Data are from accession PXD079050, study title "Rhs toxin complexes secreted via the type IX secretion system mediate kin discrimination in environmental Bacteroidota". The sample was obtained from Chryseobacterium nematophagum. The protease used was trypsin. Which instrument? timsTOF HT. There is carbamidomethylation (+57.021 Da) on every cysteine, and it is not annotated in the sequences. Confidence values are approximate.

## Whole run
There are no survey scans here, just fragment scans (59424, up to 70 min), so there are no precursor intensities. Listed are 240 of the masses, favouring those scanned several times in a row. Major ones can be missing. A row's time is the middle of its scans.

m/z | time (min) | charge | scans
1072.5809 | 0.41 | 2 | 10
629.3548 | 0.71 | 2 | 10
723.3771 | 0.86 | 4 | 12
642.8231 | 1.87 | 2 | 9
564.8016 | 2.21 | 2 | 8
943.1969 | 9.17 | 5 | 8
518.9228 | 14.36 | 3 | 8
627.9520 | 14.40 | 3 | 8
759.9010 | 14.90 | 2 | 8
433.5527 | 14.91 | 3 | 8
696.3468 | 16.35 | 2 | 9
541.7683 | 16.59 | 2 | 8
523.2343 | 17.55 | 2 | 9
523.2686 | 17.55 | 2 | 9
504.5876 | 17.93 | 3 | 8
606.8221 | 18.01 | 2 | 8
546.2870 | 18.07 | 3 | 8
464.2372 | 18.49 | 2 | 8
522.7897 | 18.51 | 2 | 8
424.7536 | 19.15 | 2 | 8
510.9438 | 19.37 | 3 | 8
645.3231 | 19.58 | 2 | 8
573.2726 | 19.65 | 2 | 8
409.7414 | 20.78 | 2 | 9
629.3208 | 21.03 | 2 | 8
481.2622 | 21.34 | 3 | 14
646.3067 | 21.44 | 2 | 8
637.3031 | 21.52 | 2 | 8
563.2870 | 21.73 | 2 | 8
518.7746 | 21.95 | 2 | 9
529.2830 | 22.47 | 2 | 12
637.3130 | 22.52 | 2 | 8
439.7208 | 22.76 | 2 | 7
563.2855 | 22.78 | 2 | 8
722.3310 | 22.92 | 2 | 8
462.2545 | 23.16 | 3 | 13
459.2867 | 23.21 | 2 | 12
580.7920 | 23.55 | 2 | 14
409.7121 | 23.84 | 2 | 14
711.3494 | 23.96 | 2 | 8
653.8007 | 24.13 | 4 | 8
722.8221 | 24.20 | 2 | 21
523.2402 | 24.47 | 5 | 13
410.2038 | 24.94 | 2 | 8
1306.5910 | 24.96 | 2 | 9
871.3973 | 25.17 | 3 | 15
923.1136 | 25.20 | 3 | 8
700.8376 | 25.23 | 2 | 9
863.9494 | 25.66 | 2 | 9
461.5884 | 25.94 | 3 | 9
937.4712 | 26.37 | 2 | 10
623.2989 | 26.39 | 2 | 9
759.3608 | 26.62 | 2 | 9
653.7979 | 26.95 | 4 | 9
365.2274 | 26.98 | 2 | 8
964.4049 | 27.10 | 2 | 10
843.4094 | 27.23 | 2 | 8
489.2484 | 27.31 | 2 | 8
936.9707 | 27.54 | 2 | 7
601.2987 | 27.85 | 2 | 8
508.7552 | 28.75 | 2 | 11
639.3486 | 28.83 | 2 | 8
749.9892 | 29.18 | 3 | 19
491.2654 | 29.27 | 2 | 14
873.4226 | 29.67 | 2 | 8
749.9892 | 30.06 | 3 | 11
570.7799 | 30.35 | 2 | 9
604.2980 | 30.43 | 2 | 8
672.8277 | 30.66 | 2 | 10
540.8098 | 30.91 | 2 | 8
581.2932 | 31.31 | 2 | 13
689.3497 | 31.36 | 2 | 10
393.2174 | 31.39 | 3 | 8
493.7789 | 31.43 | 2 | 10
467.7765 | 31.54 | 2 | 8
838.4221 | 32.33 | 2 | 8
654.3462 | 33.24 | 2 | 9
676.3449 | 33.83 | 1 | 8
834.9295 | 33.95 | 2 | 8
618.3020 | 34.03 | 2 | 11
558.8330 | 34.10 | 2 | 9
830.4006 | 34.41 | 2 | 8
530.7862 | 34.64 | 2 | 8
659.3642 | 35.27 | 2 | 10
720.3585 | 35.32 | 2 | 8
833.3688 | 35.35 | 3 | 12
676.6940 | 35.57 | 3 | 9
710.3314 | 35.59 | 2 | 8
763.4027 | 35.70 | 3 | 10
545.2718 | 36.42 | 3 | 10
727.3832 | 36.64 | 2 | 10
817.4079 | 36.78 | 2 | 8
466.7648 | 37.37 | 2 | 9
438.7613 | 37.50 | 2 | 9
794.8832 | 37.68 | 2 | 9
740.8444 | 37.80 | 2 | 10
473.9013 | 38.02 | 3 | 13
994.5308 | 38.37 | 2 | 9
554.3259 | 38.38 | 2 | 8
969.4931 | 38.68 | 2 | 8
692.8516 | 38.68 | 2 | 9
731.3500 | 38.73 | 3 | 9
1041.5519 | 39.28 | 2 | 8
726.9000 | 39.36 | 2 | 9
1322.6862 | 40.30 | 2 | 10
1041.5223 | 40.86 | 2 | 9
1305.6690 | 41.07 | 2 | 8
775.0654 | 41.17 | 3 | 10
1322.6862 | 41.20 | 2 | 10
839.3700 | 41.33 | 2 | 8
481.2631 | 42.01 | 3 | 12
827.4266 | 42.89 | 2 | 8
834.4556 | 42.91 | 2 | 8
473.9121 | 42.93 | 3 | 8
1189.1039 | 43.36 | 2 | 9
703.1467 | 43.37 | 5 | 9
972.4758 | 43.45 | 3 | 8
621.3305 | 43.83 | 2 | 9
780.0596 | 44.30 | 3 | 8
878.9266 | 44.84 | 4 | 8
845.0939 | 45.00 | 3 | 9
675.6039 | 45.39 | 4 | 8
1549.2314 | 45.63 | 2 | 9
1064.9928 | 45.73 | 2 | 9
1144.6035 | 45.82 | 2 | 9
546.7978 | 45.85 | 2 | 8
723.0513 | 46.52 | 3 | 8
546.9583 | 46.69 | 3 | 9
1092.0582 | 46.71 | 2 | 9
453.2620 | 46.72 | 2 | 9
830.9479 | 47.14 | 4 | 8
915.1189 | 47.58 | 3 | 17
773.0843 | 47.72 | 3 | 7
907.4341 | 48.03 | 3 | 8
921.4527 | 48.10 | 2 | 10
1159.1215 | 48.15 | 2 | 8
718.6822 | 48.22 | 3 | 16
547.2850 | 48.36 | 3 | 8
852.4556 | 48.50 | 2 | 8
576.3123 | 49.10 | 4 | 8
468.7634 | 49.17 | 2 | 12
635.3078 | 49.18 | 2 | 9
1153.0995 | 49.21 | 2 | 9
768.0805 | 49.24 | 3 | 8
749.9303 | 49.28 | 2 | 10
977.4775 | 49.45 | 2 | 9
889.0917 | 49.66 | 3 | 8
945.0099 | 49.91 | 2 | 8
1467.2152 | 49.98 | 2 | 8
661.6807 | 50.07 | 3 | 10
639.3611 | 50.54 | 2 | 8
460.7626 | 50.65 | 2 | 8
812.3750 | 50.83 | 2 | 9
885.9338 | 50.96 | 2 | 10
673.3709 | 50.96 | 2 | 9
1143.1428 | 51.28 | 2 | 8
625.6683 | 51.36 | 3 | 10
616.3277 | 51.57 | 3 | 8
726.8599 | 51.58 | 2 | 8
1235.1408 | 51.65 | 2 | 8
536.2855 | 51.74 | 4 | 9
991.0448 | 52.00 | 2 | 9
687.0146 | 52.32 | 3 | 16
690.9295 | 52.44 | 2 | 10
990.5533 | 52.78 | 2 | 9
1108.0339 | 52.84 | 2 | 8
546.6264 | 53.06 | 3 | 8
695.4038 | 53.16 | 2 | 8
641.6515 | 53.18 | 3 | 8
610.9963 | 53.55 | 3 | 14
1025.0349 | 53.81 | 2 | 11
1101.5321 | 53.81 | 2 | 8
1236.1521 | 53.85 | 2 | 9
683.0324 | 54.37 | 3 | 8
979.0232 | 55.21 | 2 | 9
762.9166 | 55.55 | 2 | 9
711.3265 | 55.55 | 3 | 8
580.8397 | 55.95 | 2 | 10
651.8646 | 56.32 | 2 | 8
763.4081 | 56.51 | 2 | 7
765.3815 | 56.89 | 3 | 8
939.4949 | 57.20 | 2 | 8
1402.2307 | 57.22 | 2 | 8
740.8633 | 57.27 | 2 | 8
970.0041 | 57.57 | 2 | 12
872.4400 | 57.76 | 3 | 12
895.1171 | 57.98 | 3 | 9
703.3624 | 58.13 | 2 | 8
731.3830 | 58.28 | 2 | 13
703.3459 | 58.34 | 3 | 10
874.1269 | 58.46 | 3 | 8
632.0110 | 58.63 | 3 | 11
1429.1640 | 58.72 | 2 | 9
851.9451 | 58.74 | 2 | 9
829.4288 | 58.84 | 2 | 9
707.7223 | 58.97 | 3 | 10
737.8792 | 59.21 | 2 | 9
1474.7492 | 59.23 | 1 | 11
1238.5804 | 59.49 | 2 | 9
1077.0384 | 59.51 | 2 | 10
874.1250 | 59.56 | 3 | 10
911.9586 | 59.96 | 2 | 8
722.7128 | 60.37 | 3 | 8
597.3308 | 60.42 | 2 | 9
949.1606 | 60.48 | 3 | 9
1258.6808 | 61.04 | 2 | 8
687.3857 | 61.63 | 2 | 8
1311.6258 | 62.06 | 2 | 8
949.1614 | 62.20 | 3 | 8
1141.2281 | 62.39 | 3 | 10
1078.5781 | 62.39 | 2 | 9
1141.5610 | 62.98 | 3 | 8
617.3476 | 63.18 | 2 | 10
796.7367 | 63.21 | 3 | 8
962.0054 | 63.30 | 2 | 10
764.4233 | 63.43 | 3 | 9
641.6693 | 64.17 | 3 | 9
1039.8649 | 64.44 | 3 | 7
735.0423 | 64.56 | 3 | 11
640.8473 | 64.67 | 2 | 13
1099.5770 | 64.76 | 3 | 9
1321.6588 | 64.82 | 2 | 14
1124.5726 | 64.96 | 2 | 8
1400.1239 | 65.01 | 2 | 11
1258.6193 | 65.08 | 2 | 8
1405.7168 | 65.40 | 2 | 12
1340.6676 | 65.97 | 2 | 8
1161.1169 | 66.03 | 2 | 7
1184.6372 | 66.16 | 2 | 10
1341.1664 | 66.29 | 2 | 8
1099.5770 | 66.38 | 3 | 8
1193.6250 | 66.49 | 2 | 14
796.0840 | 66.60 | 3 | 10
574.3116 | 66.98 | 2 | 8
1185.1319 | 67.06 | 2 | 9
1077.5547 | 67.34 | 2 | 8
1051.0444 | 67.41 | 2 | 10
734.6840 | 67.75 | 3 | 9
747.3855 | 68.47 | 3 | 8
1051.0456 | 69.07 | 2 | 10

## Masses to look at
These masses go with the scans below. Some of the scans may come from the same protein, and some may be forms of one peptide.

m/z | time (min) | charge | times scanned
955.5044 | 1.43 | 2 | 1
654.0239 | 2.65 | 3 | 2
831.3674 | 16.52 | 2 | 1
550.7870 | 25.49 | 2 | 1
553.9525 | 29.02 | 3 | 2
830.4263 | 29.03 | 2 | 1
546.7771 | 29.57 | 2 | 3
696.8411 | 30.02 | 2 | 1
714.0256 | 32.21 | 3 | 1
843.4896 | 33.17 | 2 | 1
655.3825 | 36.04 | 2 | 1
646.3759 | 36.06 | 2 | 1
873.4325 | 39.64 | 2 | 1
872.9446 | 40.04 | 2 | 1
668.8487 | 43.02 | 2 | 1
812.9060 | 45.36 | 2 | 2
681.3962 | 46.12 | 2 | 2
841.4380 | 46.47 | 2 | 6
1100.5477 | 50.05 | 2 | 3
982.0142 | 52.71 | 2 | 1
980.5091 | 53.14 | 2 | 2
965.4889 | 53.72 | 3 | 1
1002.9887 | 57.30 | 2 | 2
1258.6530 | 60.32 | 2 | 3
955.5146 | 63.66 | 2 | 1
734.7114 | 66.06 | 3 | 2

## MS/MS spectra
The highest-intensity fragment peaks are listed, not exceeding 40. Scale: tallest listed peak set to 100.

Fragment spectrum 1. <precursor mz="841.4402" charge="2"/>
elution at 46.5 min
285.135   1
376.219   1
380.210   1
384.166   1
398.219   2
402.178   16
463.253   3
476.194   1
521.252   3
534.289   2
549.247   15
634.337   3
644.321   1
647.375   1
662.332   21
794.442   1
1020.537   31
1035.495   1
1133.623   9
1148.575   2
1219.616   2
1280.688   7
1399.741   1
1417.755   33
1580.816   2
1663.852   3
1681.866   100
Assignments:
- b5, 534.289
Sequences that fit:
1) SLGIYNVAPSLDFER with an M+1 precursor | 30%

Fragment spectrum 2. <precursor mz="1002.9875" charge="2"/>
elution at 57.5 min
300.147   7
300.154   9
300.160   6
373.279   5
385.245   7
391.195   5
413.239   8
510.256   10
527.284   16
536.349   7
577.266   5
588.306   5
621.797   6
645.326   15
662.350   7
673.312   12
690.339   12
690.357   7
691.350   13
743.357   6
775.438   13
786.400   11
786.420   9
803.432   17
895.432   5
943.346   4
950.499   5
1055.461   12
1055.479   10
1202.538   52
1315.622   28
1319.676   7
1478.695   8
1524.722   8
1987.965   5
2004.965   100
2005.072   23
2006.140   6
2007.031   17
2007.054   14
Assignments:
- y3, 373.279
- y4, 536.349
- y7, 895.432
- y8, 1055.479
- y9, 1202.538
- y10, 1315.622
- y11, 1478.695
- b3, 300.154
- b4, 413.239
- b5, 527.284
- b6, 690.339
- b7, 803.432
- b8, 950.499
- b5-17, 510.256
- b6-17, 673.312
- b7-17, 786.400
- a4, 385.245
- a6, 662.350
- a7, 775.438
- precursor, 2004.965
- int. INY, 391.195
Sequences that fit:
1) LGEINYIFCDDEYLLK | 99%

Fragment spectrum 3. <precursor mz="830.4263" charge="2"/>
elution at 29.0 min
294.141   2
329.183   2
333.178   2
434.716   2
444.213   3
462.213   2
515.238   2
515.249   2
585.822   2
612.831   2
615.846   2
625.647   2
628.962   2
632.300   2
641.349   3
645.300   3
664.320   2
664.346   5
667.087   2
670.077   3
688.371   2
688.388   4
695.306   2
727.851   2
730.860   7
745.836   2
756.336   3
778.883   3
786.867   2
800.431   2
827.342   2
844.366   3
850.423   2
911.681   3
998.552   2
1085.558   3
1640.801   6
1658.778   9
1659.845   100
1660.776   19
Assignments:
- y3, 333.178
- y4, 462.213
- y6, 688.388
- y13^2, 730.860
- b3, 329.183
- b4, 444.213
- b5, 515.249
- b8, 844.366
- b10, 1085.558
- b12^2, 664.346
- y9-18, 998.552
- b8-17, 827.342
- precursor, 1659.845
Sequences that fit:
1) AKEDAEAEKLIEDAK | 99%

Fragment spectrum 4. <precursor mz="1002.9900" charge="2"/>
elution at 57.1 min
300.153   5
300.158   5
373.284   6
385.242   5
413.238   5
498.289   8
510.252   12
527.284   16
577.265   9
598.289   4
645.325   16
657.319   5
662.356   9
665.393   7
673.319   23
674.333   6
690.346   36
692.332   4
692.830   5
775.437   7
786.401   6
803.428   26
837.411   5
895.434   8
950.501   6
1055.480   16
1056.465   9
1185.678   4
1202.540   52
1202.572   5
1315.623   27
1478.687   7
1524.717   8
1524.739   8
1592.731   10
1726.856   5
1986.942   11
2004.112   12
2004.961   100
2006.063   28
The same precursor as scan 2 and at about the same time. The peaks in common include that scan's b7, b8, y3, y7, y8, y9, y10 and y11.
Assignments:
- y3, 373.284
- y5, 665.393
- y7, 895.434
- y8, 1055.480
- y9, 1202.540
- y10, 1315.623
- y11, 1478.687
- y12, 1592.731
- b3, 300.153
- b4, 413.238
- b5, 527.284
- b6, 690.346
- b7, 803.428
- b8, 950.501
- b5-17, 510.252
- b6-17, 673.319
- b7-17, 786.401
- a4, 385.242
- a6, 662.356
- a7, 775.437
- precursor, 2004.961
Sequences that fit:
1) LGEINYIFCDDEYLLK | 99%

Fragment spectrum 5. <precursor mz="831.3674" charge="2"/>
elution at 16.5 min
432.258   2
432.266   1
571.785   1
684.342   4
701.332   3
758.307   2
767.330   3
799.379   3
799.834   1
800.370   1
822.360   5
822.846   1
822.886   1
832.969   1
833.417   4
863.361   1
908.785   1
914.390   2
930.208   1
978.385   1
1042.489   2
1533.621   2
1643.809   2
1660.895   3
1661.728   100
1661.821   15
Assignments:
- y3, 432.258
- y5, 684.342
- y6, 799.379
- y7, 914.390
- y8, 1042.489
- y11^2, 701.332
- b7, 863.361
- b8, 978.385
- b12^2, 758.307
- precursor-18^2, 822.360
- precursor-17^2, 822.846
- precursor, 1661.728
Sequences that fit:
1) MEEMVKDDHDREK | 99%

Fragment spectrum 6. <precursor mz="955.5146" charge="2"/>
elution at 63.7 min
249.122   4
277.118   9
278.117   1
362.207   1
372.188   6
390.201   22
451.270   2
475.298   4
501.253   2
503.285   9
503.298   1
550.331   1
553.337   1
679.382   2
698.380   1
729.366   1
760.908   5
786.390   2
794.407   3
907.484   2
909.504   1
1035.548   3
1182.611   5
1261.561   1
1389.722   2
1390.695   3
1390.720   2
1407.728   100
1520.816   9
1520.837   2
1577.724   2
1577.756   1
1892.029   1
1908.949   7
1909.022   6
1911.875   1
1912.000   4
Assignments:
- y3, 451.270
- y4, 550.331
- y5, 679.382
- y6, 794.407
- y7, 907.484
- y8, 1035.548
- y9, 1182.611
- y11, 1407.728
- y12, 1520.816
- y12^2, 760.908
- b2, 277.118
- b3, 390.201
- b4, 503.285
- y11-18, 1389.722
- y11-17, 1390.695
- b3-18, 372.188
- a2, 249.122
- a3, 362.207
- y11-18 iso1, 1390.720
Sequences that fit:
1) EFIIPQFQLDEVLYR | 99%

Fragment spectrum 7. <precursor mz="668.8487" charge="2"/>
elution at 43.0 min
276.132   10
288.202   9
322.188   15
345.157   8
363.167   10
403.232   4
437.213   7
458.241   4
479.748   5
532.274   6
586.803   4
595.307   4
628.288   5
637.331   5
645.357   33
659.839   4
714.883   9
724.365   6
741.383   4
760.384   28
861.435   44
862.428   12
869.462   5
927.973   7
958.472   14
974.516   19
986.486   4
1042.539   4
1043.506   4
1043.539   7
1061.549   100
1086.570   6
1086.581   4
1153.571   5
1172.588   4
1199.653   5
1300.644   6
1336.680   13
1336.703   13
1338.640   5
Assignments:
- y2, 288.202
- y3, 403.232
- y4, 532.274
- y5, 645.357
- y6, 760.384
- y7, 861.435
- y8, 974.516
- y9, 1061.549
- y10^2, 595.307
- b2, 276.132
- b3, 363.167
- y9-18, 1043.539
- y10-17, 1172.588
- b3-18, 345.157
- b4-18, 458.241
- precursor-18^2, 659.839
- precursor, 1336.680
Sequences that fit:
1) FQSITDIEDLR | 99%

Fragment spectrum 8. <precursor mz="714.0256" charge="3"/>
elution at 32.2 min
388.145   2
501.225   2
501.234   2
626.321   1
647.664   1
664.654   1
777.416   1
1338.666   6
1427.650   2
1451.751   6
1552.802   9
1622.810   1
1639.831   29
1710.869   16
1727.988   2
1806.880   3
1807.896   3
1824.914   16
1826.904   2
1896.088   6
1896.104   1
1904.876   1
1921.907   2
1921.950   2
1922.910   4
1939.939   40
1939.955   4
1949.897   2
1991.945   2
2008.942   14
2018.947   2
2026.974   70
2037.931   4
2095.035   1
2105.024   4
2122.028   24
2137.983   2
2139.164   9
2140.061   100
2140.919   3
Assignments:
- y9^2, 626.321
- y10, 1338.666
- y11, 1451.751
- y12, 1552.802
- y13, 1639.831
- y14, 1710.869
- y15, 1824.914
- y16, 1939.939
- y17, 2026.974
- b5, 501.234
- y13-17, 1622.810
- y15-17, 1807.896
- y16-17, 1922.910
- precursor, 2140.061
- int. SDNA, 388.145
Sequences that fit:
1) ISDNASTLSKEYEEELRR | 99%

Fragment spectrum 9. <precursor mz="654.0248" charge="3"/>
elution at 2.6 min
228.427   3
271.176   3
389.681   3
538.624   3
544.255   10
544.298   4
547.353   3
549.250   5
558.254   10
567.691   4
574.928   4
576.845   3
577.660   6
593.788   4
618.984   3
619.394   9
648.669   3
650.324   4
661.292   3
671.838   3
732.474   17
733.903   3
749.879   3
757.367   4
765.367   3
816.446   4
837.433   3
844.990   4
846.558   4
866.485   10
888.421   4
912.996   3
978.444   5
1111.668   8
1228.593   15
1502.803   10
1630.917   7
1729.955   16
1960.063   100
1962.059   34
Assignments:
- y5, 619.394
- y6, 732.474
- y9, 1111.668
- y12, 1502.803
- y13, 1630.917
- y14, 1729.955
- b8, 978.444
- b9^2, 558.254
- b10, 1228.593
- y2-17, 271.176
- b9-18^2, 549.250
- precursor, 1960.063
Sequences that fit:
1) TEVKFEDEHLIFALLR | 99%

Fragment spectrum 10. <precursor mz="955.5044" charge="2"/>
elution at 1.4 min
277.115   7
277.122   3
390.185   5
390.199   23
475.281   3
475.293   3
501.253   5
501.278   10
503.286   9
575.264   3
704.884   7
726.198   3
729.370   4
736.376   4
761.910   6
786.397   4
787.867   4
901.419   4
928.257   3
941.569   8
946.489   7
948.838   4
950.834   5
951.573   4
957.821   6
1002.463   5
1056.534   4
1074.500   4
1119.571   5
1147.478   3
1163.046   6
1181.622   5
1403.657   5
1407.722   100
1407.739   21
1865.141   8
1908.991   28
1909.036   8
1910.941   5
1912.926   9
The same precursor as scan 6, but 62 min earlier. The peaks in common include scan 6's b2, b3, b4 and y11.
Assignments:
- y11, 1407.722
- b2, 277.115
- b3, 390.199
- b4, 503.286
- a4, 475.293
- precursor-18^2, 946.489
Sequences that fit:
1) EFIIPQFQLDEVLYR | 60%

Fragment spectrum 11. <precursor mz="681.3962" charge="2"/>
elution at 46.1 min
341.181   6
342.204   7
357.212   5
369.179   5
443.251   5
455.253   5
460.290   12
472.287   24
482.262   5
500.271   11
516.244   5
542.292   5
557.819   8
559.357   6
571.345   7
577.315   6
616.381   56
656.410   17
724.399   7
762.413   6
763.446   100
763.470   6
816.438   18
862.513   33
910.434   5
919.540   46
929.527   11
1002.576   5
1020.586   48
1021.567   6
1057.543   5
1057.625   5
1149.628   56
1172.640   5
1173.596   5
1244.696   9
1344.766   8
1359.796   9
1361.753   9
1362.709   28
Assignments:
- y4, 460.290
- y5, 559.357
- y6, 616.381
- y7, 763.446
- y8, 862.513
- y9, 919.540
- y10, 1020.586
- y11, 1149.628
- b3, 342.204
- b4, 443.251
- b5, 500.271
- y10-18, 1002.576
- y12-18, 1244.696
- b5-18, 482.262
Sequences that fit:
1) VLETGVFGVSVVR | 99%

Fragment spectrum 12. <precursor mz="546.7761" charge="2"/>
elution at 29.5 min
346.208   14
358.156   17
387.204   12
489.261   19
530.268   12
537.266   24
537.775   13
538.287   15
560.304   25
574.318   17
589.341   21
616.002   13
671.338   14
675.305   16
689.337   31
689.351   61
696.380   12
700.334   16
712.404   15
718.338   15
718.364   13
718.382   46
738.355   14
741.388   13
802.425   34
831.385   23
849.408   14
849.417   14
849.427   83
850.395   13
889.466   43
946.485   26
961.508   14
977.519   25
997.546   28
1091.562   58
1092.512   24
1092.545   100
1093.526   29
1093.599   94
Assignments:
- y5, 589.341
- y6, 718.382
- y7, 849.417
- y8, 977.519
- y8^2, 489.261
- b6, 718.338
- b6-18, 700.334
- b7-18, 831.385
- precursor-18^2, 537.775
- precursor, 1092.545
Sequences that fit:
1) DKMELTMPK | 99%

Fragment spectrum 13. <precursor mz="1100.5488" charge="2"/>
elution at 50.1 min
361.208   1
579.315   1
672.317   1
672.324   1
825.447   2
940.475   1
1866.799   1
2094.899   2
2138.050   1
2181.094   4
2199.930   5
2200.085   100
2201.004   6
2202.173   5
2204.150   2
Assignments: nothing assigned
Sequences that fit: not identified

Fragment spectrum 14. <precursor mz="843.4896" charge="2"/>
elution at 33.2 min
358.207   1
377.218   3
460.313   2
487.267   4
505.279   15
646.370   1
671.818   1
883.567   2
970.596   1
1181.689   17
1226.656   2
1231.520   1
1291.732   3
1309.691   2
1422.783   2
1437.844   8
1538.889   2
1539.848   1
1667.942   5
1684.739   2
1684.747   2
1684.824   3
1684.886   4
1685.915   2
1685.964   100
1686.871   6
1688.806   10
Assignments:
- y4, 460.313
- y8, 883.567
- y9, 970.596
- y11, 1181.689
- y13, 1437.844
- y14, 1538.889
- b3, 377.218
- b4, 505.279
- b11, 1226.656
- b14, 1539.848
- y12-18, 1291.732
- y12-18^2, 646.370
- b4-18, 487.267
- b12-18, 1309.691
- b13-18, 1422.783
- precursor, 1685.964
- int. TKQ, 358.207
Sequences that fit:
1) FTKQPNSPNIVTIVK | 99%

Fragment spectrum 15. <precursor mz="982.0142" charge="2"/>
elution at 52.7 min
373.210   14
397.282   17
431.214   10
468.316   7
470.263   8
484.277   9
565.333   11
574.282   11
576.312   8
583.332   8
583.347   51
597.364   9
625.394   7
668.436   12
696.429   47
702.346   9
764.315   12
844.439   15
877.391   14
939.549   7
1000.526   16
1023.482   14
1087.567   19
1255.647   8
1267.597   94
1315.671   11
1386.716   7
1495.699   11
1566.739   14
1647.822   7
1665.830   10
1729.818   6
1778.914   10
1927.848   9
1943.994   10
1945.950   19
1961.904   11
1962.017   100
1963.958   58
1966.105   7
Assignments:
- y3, 373.210
- y5, 574.282
- y6, 702.346
- y9, 1023.482
- y11, 1267.597
- y13, 1495.699
- y14, 1566.739
- y15, 1665.830
- y16, 1778.914
- b4, 397.282
- b5, 468.316
- b6, 583.347
- b7, 696.429
- y15-18, 1647.822
- b6-18, 565.333
- a7, 668.436
Sequences that fit:
1) ALIVADLPFGTYQSNPEK | 99%

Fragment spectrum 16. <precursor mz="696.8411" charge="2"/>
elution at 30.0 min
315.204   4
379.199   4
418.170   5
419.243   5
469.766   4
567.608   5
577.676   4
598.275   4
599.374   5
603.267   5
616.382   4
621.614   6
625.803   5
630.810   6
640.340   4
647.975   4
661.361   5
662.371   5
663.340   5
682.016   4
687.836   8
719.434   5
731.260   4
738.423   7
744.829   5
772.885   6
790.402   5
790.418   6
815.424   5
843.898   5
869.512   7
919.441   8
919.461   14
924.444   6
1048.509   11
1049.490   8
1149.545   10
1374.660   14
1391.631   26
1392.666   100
Assignments:
- y3, 419.243
- y5, 661.361
- y6, 790.418
- y7, 919.461
- y8, 1048.509
- y9, 1149.545
- b5, 603.267
- y10-17^2, 630.810
- precursor-18^2, 687.836
Sequences that fit:
1) DKTEEEELIMR | 99%

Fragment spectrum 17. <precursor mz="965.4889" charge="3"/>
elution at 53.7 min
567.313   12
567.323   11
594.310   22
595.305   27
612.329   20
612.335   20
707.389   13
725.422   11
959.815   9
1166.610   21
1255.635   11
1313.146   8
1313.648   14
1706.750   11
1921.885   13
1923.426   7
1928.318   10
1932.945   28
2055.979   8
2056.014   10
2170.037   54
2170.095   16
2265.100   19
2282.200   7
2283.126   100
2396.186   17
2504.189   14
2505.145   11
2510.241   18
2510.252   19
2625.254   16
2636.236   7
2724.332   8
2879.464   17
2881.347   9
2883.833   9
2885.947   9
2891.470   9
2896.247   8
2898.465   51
Assignments:
- y10, 1166.610
- y18, 2055.979
- y19, 2170.037
- y20, 2283.126
- y21, 2396.186
- y22, 2510.241
- y22^2, 1255.635
- y23, 2625.254
- y23^2, 1313.146
- y24, 2724.332
- b6, 612.335
- b7, 725.422
- y20-18, 2265.100
- b6-17, 595.305
- precursor-17^3, 959.815
- y23^2 iso1, 1313.648
Sequences that fit:
1) LGVDNILNTTQMIDAEGNIDYDKITK | 90%

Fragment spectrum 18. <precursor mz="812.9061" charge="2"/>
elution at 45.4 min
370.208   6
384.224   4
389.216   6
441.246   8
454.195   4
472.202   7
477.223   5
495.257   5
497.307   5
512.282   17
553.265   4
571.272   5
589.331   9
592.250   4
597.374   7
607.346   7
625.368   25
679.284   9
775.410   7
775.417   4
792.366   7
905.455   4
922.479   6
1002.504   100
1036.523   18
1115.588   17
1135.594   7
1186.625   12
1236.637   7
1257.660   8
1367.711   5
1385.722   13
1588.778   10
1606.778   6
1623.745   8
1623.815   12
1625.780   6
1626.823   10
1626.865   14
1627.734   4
Assignments:
- y3, 389.216
- y5, 589.331
- y6, 775.410
- y7, 922.479
- y8, 1036.523
- y9, 1135.594
- y10, 1236.637
- y7-17, 905.455
- b5-18, 472.202
- b6-18, 571.272
Sequences that fit:
1) DATTTVNFWSINQK | 99%

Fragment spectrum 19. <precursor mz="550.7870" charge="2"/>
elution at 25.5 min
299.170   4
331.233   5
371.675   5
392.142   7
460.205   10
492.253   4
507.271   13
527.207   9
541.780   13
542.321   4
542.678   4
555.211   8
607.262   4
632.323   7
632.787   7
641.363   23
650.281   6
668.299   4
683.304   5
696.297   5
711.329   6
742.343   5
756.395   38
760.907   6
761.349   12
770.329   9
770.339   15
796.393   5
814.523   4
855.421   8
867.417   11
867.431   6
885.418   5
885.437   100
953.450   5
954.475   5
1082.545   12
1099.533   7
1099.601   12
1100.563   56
Assignments:
- y3, 331.233
- y5, 641.363
- y6, 756.395
- y7, 885.437
- y8^2, 507.271
- b4, 460.205
- b6, 770.339
- b8, 954.475
- y7-18, 867.431
- a6, 742.343
- precursor-18^2, 541.780
- precursor, 1100.563
- int. EDFY, 555.211
Sequences that fit:
1) SKEDFYLAK | 99%

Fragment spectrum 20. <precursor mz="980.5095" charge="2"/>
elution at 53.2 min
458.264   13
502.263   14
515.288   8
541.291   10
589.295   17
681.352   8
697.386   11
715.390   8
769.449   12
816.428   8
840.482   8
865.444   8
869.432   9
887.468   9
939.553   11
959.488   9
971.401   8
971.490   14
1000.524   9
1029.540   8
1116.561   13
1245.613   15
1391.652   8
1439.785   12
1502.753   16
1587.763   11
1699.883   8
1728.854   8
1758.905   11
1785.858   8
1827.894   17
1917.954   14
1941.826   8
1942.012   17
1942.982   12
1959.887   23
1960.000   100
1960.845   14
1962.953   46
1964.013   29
Assignments:
- y7, 816.428
- y8, 887.468
- y10, 1029.540
- y11, 1116.561
- y12, 1245.613
- y15, 1502.753
- b5, 458.264
- b8, 715.390
- b18, 1699.883
- b6-18, 541.291
- b8-18, 697.386
- precursor-18^2, 971.490
- precursor, 1960.000
Sequences that fit:
1) TVTGVTGVESAAAAHSFLEL | 90%

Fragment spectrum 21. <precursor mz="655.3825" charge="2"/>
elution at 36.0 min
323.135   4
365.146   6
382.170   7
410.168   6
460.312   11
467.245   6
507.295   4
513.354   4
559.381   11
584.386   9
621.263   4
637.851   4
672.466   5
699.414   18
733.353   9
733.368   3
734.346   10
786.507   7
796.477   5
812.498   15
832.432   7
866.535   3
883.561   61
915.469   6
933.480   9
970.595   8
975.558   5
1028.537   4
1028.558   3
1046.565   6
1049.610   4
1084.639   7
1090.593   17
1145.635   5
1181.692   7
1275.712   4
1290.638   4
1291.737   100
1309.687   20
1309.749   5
Against scan 14, the neutral mass is about 376.21 Da lighter. The peaks in common include that scan's y4, y8, y9 and y11.
Assignments:
- y4, 460.312
- y5, 559.381
- y6, 672.466
- y7, 786.507
- y8, 883.561
- y9, 970.595
- y10, 1084.639
- y11, 1181.692
- y8-17, 866.535
- b3-17, 323.135
- b4-17, 410.168
- b6-17, 621.263
- b7-18, 733.368
- b7-17, 734.346
- b8-18, 832.432
- b9-18, 933.480
- b10-18, 1046.565
- b11-18, 1145.635
- precursor, 1309.749
Sequences that fit:
1) QPNSPNIVTIVK | 99%
Probably mixed in: AFDYLDAPIKR, 2+, precursor 654.85. Ions: y4 513.354, y5 584.386, y6 699.414, y7 812.498, y8 975.558, y9 1090.593

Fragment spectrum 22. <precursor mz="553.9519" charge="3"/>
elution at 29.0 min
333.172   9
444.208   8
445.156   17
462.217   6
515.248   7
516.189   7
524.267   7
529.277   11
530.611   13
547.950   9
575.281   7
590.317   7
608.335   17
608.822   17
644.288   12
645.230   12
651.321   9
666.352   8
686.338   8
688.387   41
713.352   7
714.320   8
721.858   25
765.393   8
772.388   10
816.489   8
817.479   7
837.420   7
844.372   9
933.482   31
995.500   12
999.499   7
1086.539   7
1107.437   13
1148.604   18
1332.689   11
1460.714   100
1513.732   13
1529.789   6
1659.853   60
The same neutral mass as scan 3, in a different charge state and at about the same time. The peaks in common include scan 3's b4, b5, b8, y3, y4 and y6.
Assignments:
- y3, 333.172
- y4, 462.217
- y6, 688.387
- y7, 816.489
- y11^2, 608.822
- y13, 1460.714
- b4, 444.208
- b5, 515.248
- b6, 644.288
- b8, 844.372
- b13^2, 721.858
- b14, 1513.732
- b13-17^2, 713.352
- precursor-18^3, 547.950
- precursor, 1659.853
- int. EDAE, 445.156
Sequences that fit:
1) AKEDAEAEKLIEDAK | 99%

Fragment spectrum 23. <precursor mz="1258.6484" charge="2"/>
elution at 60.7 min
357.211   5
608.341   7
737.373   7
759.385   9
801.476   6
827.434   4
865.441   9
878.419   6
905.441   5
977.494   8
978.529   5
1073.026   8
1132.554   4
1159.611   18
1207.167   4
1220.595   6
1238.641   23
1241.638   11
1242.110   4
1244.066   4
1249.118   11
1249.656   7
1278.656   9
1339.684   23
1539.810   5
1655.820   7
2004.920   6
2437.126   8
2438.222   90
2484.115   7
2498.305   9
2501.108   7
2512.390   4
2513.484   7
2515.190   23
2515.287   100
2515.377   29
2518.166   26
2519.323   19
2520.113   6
Assignments:
- y5, 608.341
- y6, 737.373
- y8, 865.441
- y9, 978.529
- y11, 1238.641
- y12, 1339.684
- y14, 1539.810
- b4, 357.211
- b8, 759.385
- b10, 977.494
- b13, 1278.656
- b12-18, 1159.611
- precursor-18^2, 1249.656
Sequences that fit:
1) TAALVSTDFASITPYLGAELGYQK | 90%

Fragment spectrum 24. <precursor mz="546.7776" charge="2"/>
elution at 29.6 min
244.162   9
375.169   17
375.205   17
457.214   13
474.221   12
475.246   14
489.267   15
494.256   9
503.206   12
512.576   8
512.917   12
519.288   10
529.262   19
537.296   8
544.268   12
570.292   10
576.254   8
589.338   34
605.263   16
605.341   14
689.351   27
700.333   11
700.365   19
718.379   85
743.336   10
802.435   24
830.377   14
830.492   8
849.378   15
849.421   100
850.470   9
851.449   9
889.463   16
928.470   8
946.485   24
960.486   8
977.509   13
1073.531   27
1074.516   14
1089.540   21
Same precursor as scan 12 and at about the same time. Recurring here: that scan's y5, y6, y7, y8 and y8^2.
Assignments:
- y2, 244.162
- y3, 375.205
- y5, 589.338
- y6, 718.379
- y7, 849.421
- y8, 977.509
- y8^2, 489.267
- b3, 375.169
- b7, 849.378
- y6-18, 700.365
- y8-17, 960.486
- b6-18, 700.333
Sequences that fit:
1) DKMELTMPK | 99%

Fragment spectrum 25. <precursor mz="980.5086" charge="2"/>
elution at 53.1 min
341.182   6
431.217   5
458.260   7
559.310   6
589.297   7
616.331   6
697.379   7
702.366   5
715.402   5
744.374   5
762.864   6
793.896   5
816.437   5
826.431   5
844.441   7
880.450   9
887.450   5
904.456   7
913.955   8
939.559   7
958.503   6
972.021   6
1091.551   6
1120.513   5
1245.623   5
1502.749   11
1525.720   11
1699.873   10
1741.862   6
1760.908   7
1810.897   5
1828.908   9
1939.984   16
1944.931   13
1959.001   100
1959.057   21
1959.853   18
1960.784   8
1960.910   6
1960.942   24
The same precursor as scan 20 and at about the same time. The peaks in common include scan 20's b5, b8, b18, y7, y12 and y15.
Assignments:
- y7, 816.437
- y9, 958.503
- y12, 1245.623
- y15, 1502.749
- y18^2, 880.450
- b5, 458.260
- b6, 559.310
- b7, 616.331
- b8, 715.402
- b9, 844.441
- b17^2, 793.896
- b18, 1699.873
- b19, 1828.908
- y18-18, 1741.862
- b4-18, 341.182
- b8-18, 697.379
- b9-18, 826.431
- b19-18, 1810.897
Sequences that fit:
1) TVTGVTGVESAAAAHSFLEL | 99%

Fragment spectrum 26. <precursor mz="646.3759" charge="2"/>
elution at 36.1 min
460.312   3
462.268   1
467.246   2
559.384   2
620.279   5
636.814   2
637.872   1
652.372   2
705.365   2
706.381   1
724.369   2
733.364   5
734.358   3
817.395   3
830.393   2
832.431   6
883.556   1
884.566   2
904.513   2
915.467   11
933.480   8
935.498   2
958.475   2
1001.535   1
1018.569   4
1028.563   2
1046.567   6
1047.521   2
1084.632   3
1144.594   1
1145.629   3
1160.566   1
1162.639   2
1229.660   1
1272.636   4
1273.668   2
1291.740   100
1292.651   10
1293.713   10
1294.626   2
Against scan 21, the neutral mass is about 18.01 Da lighter. Shared peaks include scan 21's y4, y5 and y8.
Assignments:
- y4, 460.312
- y5, 559.384
- y8, 883.556
- b6, 620.279
- b7, 733.364
- b8, 832.431
- b9, 933.480
- b10, 1046.567
- b11, 1145.629
- b9-18, 915.467
- b10-18, 1028.563
- a7, 705.365
- a10, 1018.569
- precursor, 1291.740
Sequences that fit:
1) QPNS[-18.0106]PNIVTIVK | 60%

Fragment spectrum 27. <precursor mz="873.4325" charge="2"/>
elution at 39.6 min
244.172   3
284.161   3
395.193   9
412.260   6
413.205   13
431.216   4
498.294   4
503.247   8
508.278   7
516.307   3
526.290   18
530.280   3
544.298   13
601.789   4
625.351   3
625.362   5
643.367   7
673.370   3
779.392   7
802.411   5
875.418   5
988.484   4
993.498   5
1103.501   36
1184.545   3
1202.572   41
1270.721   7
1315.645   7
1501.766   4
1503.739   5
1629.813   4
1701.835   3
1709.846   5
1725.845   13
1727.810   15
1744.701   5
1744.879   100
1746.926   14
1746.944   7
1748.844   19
Assignments:
- y4, 412.260
- y5, 526.290
- y6, 673.370
- y7, 802.411
- y9, 988.484
- y10, 1103.501
- y11, 1202.572
- y11^2, 601.789
- y12, 1315.645
- y14, 1503.739
- b4, 431.216
- b5, 544.298
- b6, 643.367
- y11-18, 1184.545
- b4-18, 413.205
- b6-18, 625.351
- a5, 516.307
Sequences that fit:
1) ELSTIVN[+0.9840]GEEFNPAPK | 99%

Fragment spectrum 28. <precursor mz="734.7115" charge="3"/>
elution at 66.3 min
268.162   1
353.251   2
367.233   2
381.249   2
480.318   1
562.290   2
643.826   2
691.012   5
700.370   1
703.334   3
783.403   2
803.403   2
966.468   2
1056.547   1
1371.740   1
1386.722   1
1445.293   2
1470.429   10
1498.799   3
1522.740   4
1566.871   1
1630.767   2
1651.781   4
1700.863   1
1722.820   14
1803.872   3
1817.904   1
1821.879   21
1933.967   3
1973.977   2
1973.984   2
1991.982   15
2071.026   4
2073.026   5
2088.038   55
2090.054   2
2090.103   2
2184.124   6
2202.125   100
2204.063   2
Assignments: nothing assigned
Sequences that fit: unassigned

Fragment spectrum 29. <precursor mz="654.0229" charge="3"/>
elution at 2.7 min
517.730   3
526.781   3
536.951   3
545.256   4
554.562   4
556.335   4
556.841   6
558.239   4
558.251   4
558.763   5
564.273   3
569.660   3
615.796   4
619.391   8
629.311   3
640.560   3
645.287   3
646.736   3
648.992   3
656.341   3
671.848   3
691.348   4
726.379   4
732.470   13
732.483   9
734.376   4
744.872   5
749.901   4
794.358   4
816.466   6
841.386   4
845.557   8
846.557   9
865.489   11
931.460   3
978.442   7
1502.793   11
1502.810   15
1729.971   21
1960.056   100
Same precursor as scan 9 and at about the same time. Shared peaks include scan 9's b8, b9^2, y5, y6, y12 and y14.
Assignments:
- y5, 619.391
- y6, 732.483
- y7, 845.557
- y9^2, 556.335
- y12, 1502.793
- y14, 1729.971
- y14^2, 865.489
- b6, 734.376
- b8, 978.442
- b9^2, 558.251
- b12^2, 744.872
- precursor, 1960.056
Sequences that fit:
1) TEVKFEDEHLIFALLR | 99%

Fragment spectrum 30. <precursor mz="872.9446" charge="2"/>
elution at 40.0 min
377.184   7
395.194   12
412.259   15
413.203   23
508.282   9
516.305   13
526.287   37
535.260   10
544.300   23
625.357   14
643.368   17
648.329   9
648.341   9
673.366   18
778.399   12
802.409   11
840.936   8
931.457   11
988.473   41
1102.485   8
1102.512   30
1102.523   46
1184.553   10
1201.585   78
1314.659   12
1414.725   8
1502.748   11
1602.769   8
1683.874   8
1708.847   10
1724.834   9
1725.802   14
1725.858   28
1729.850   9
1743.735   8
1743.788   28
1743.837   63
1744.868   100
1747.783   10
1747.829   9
Compared with scan 27, this peptide measures about 0.98 Da lighter. Recurring here: scan 27's b5, b6, y4, y6, y7 and y9. Moved by the same mass: scan 27's y10 to 1102.512, y11 to 1201.585, y12 to 1314.659, y14 to 1502.748.
Assignments:
- y4, 412.259
- y6, 673.366
- y7, 802.409
- y8, 931.457
- y9, 988.473
- y10, 1102.512
- y11, 1201.585
- y12, 1314.659
- y14, 1502.748
- b5, 544.300
- b6, 643.368
- y11-17, 1184.553
- b4-18, 413.203
- b5-18, 526.287
- b6-18, 625.357
- a5, 516.305
- precursor, 1744.868
Sequences that fit:
1) ELSTIVNGEEFNPAPK | 99%

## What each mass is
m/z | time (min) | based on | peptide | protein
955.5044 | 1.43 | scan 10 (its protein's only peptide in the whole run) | EFIIPQFQLDEVLYR (uncertain) | Uncharacterized protein (A0A3M7TL19), if the peptide is right (rests on one peptide)
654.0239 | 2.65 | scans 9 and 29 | TEVKFEDEHLIFALLR | mutL
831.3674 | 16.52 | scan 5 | MEEMVKDDHDREK | SH3 domain-containing protein (A0A3M7LBD4)
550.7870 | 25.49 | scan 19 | SKEDFYLAK | ybeY
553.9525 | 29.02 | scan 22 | AKEDAEAEKLIEDAK | panB
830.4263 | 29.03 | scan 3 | AKEDAEAEKLIEDAK | panB
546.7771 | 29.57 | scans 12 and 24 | DKMELTMPK | PorV/PorQ family protein (A0A3M7LFF3)
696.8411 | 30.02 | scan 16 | DKTEEEELIMR | ybeY
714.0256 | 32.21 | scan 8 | ISDNASTLSKEYEEELRR | ybeY
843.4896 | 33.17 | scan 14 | FTKQPNSPNIVTIVK | Lipoprotein (A0A3M7LEY9)
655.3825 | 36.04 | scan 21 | QPNSPNIVTIVK | Lipoprotein (A0A3M7LEY9)
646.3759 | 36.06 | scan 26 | QPNS[-18.0106]PNIVTIVK (uncertain) | Lipoprotein (A0A3M7LEY9), if the peptide is right
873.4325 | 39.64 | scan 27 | ELSTIVN[+0.9840]GEEFNPAPK | PorV/PorQ family protein (A0A3M7LFF3)
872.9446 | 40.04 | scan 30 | ELSTIVNGEEFNPAPK | PorV/PorQ family protein (A0A3M7LFF3)
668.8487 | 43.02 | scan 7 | FQSITDIEDLR | PorV/PorQ family protein (A0A3M7LFF3)
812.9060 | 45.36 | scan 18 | DATTTVNFWSINQK | PorV/PorQ family protein (A0A3M7LFF3)
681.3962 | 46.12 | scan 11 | VLETGVFGVSVVR | PorV/PorQ family protein (A0A3M7LFF3)
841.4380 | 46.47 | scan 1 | SLGIYNVAPSLDFER with an M+1 precursor (only a guess) | mutL, if the peptide is right
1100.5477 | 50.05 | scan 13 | no label | -
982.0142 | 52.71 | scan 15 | ALIVADLPFGTYQSNPEK | panB
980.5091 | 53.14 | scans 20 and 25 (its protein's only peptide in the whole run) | TVTGVTGVESAAAAHSFLEL | DUF1735 domain-containing protein (A0A3M7L9R6) (rests on one peptide)
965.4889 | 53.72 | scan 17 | LGVDNILNTTQMIDAEGNIDYDKITK | PorV/PorQ family protein (A0A3M7LFF3)
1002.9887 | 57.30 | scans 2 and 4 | LGEINYIFCDDEYLLK | ybeY
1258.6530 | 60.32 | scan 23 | TAALVSTDFASITPYLGAELGYQK | PorV/PorQ family protein (A0A3M7LFF3)
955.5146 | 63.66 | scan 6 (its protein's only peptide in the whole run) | EFIIPQFQLDEVLYR | Uncharacterized protein (A0A3M7TL19) (rests on one peptide)
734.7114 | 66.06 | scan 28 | no label | -

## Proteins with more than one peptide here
- Scans 2, 4, 8, 16 and 19: 4 peptides of Endoribonuclease YbeY (ybeY, A0A3M7LFG7). These scans cover residues 32-47, 83-100 and 114-133 of its 135 residues.
- Scans 3, 15 and 22: 2 peptides of 3-methyl-2-oxobutanoate hydroxymethyltransferase (panB, A0A3M7TED0). These scans cover residues 85-102 and 162-176 of its 271 residues.
- Scans 7, 11, 12, 17, 18, 23, 24, 27 and 30: 7 peptides of PorV/PorQ family protein (D1631_04900, A0A3M7LFF3). These scans cover residues 93-131, 197-235, 265-288 and 299-309 of its 360 residues.
- Scans 14 and 21: 2 peptides of Lipoprotein (D1632_01050, A0A3M7LEY9). These scans cover residues 152-166 of its 166 residues. Scan 26 may belong here too.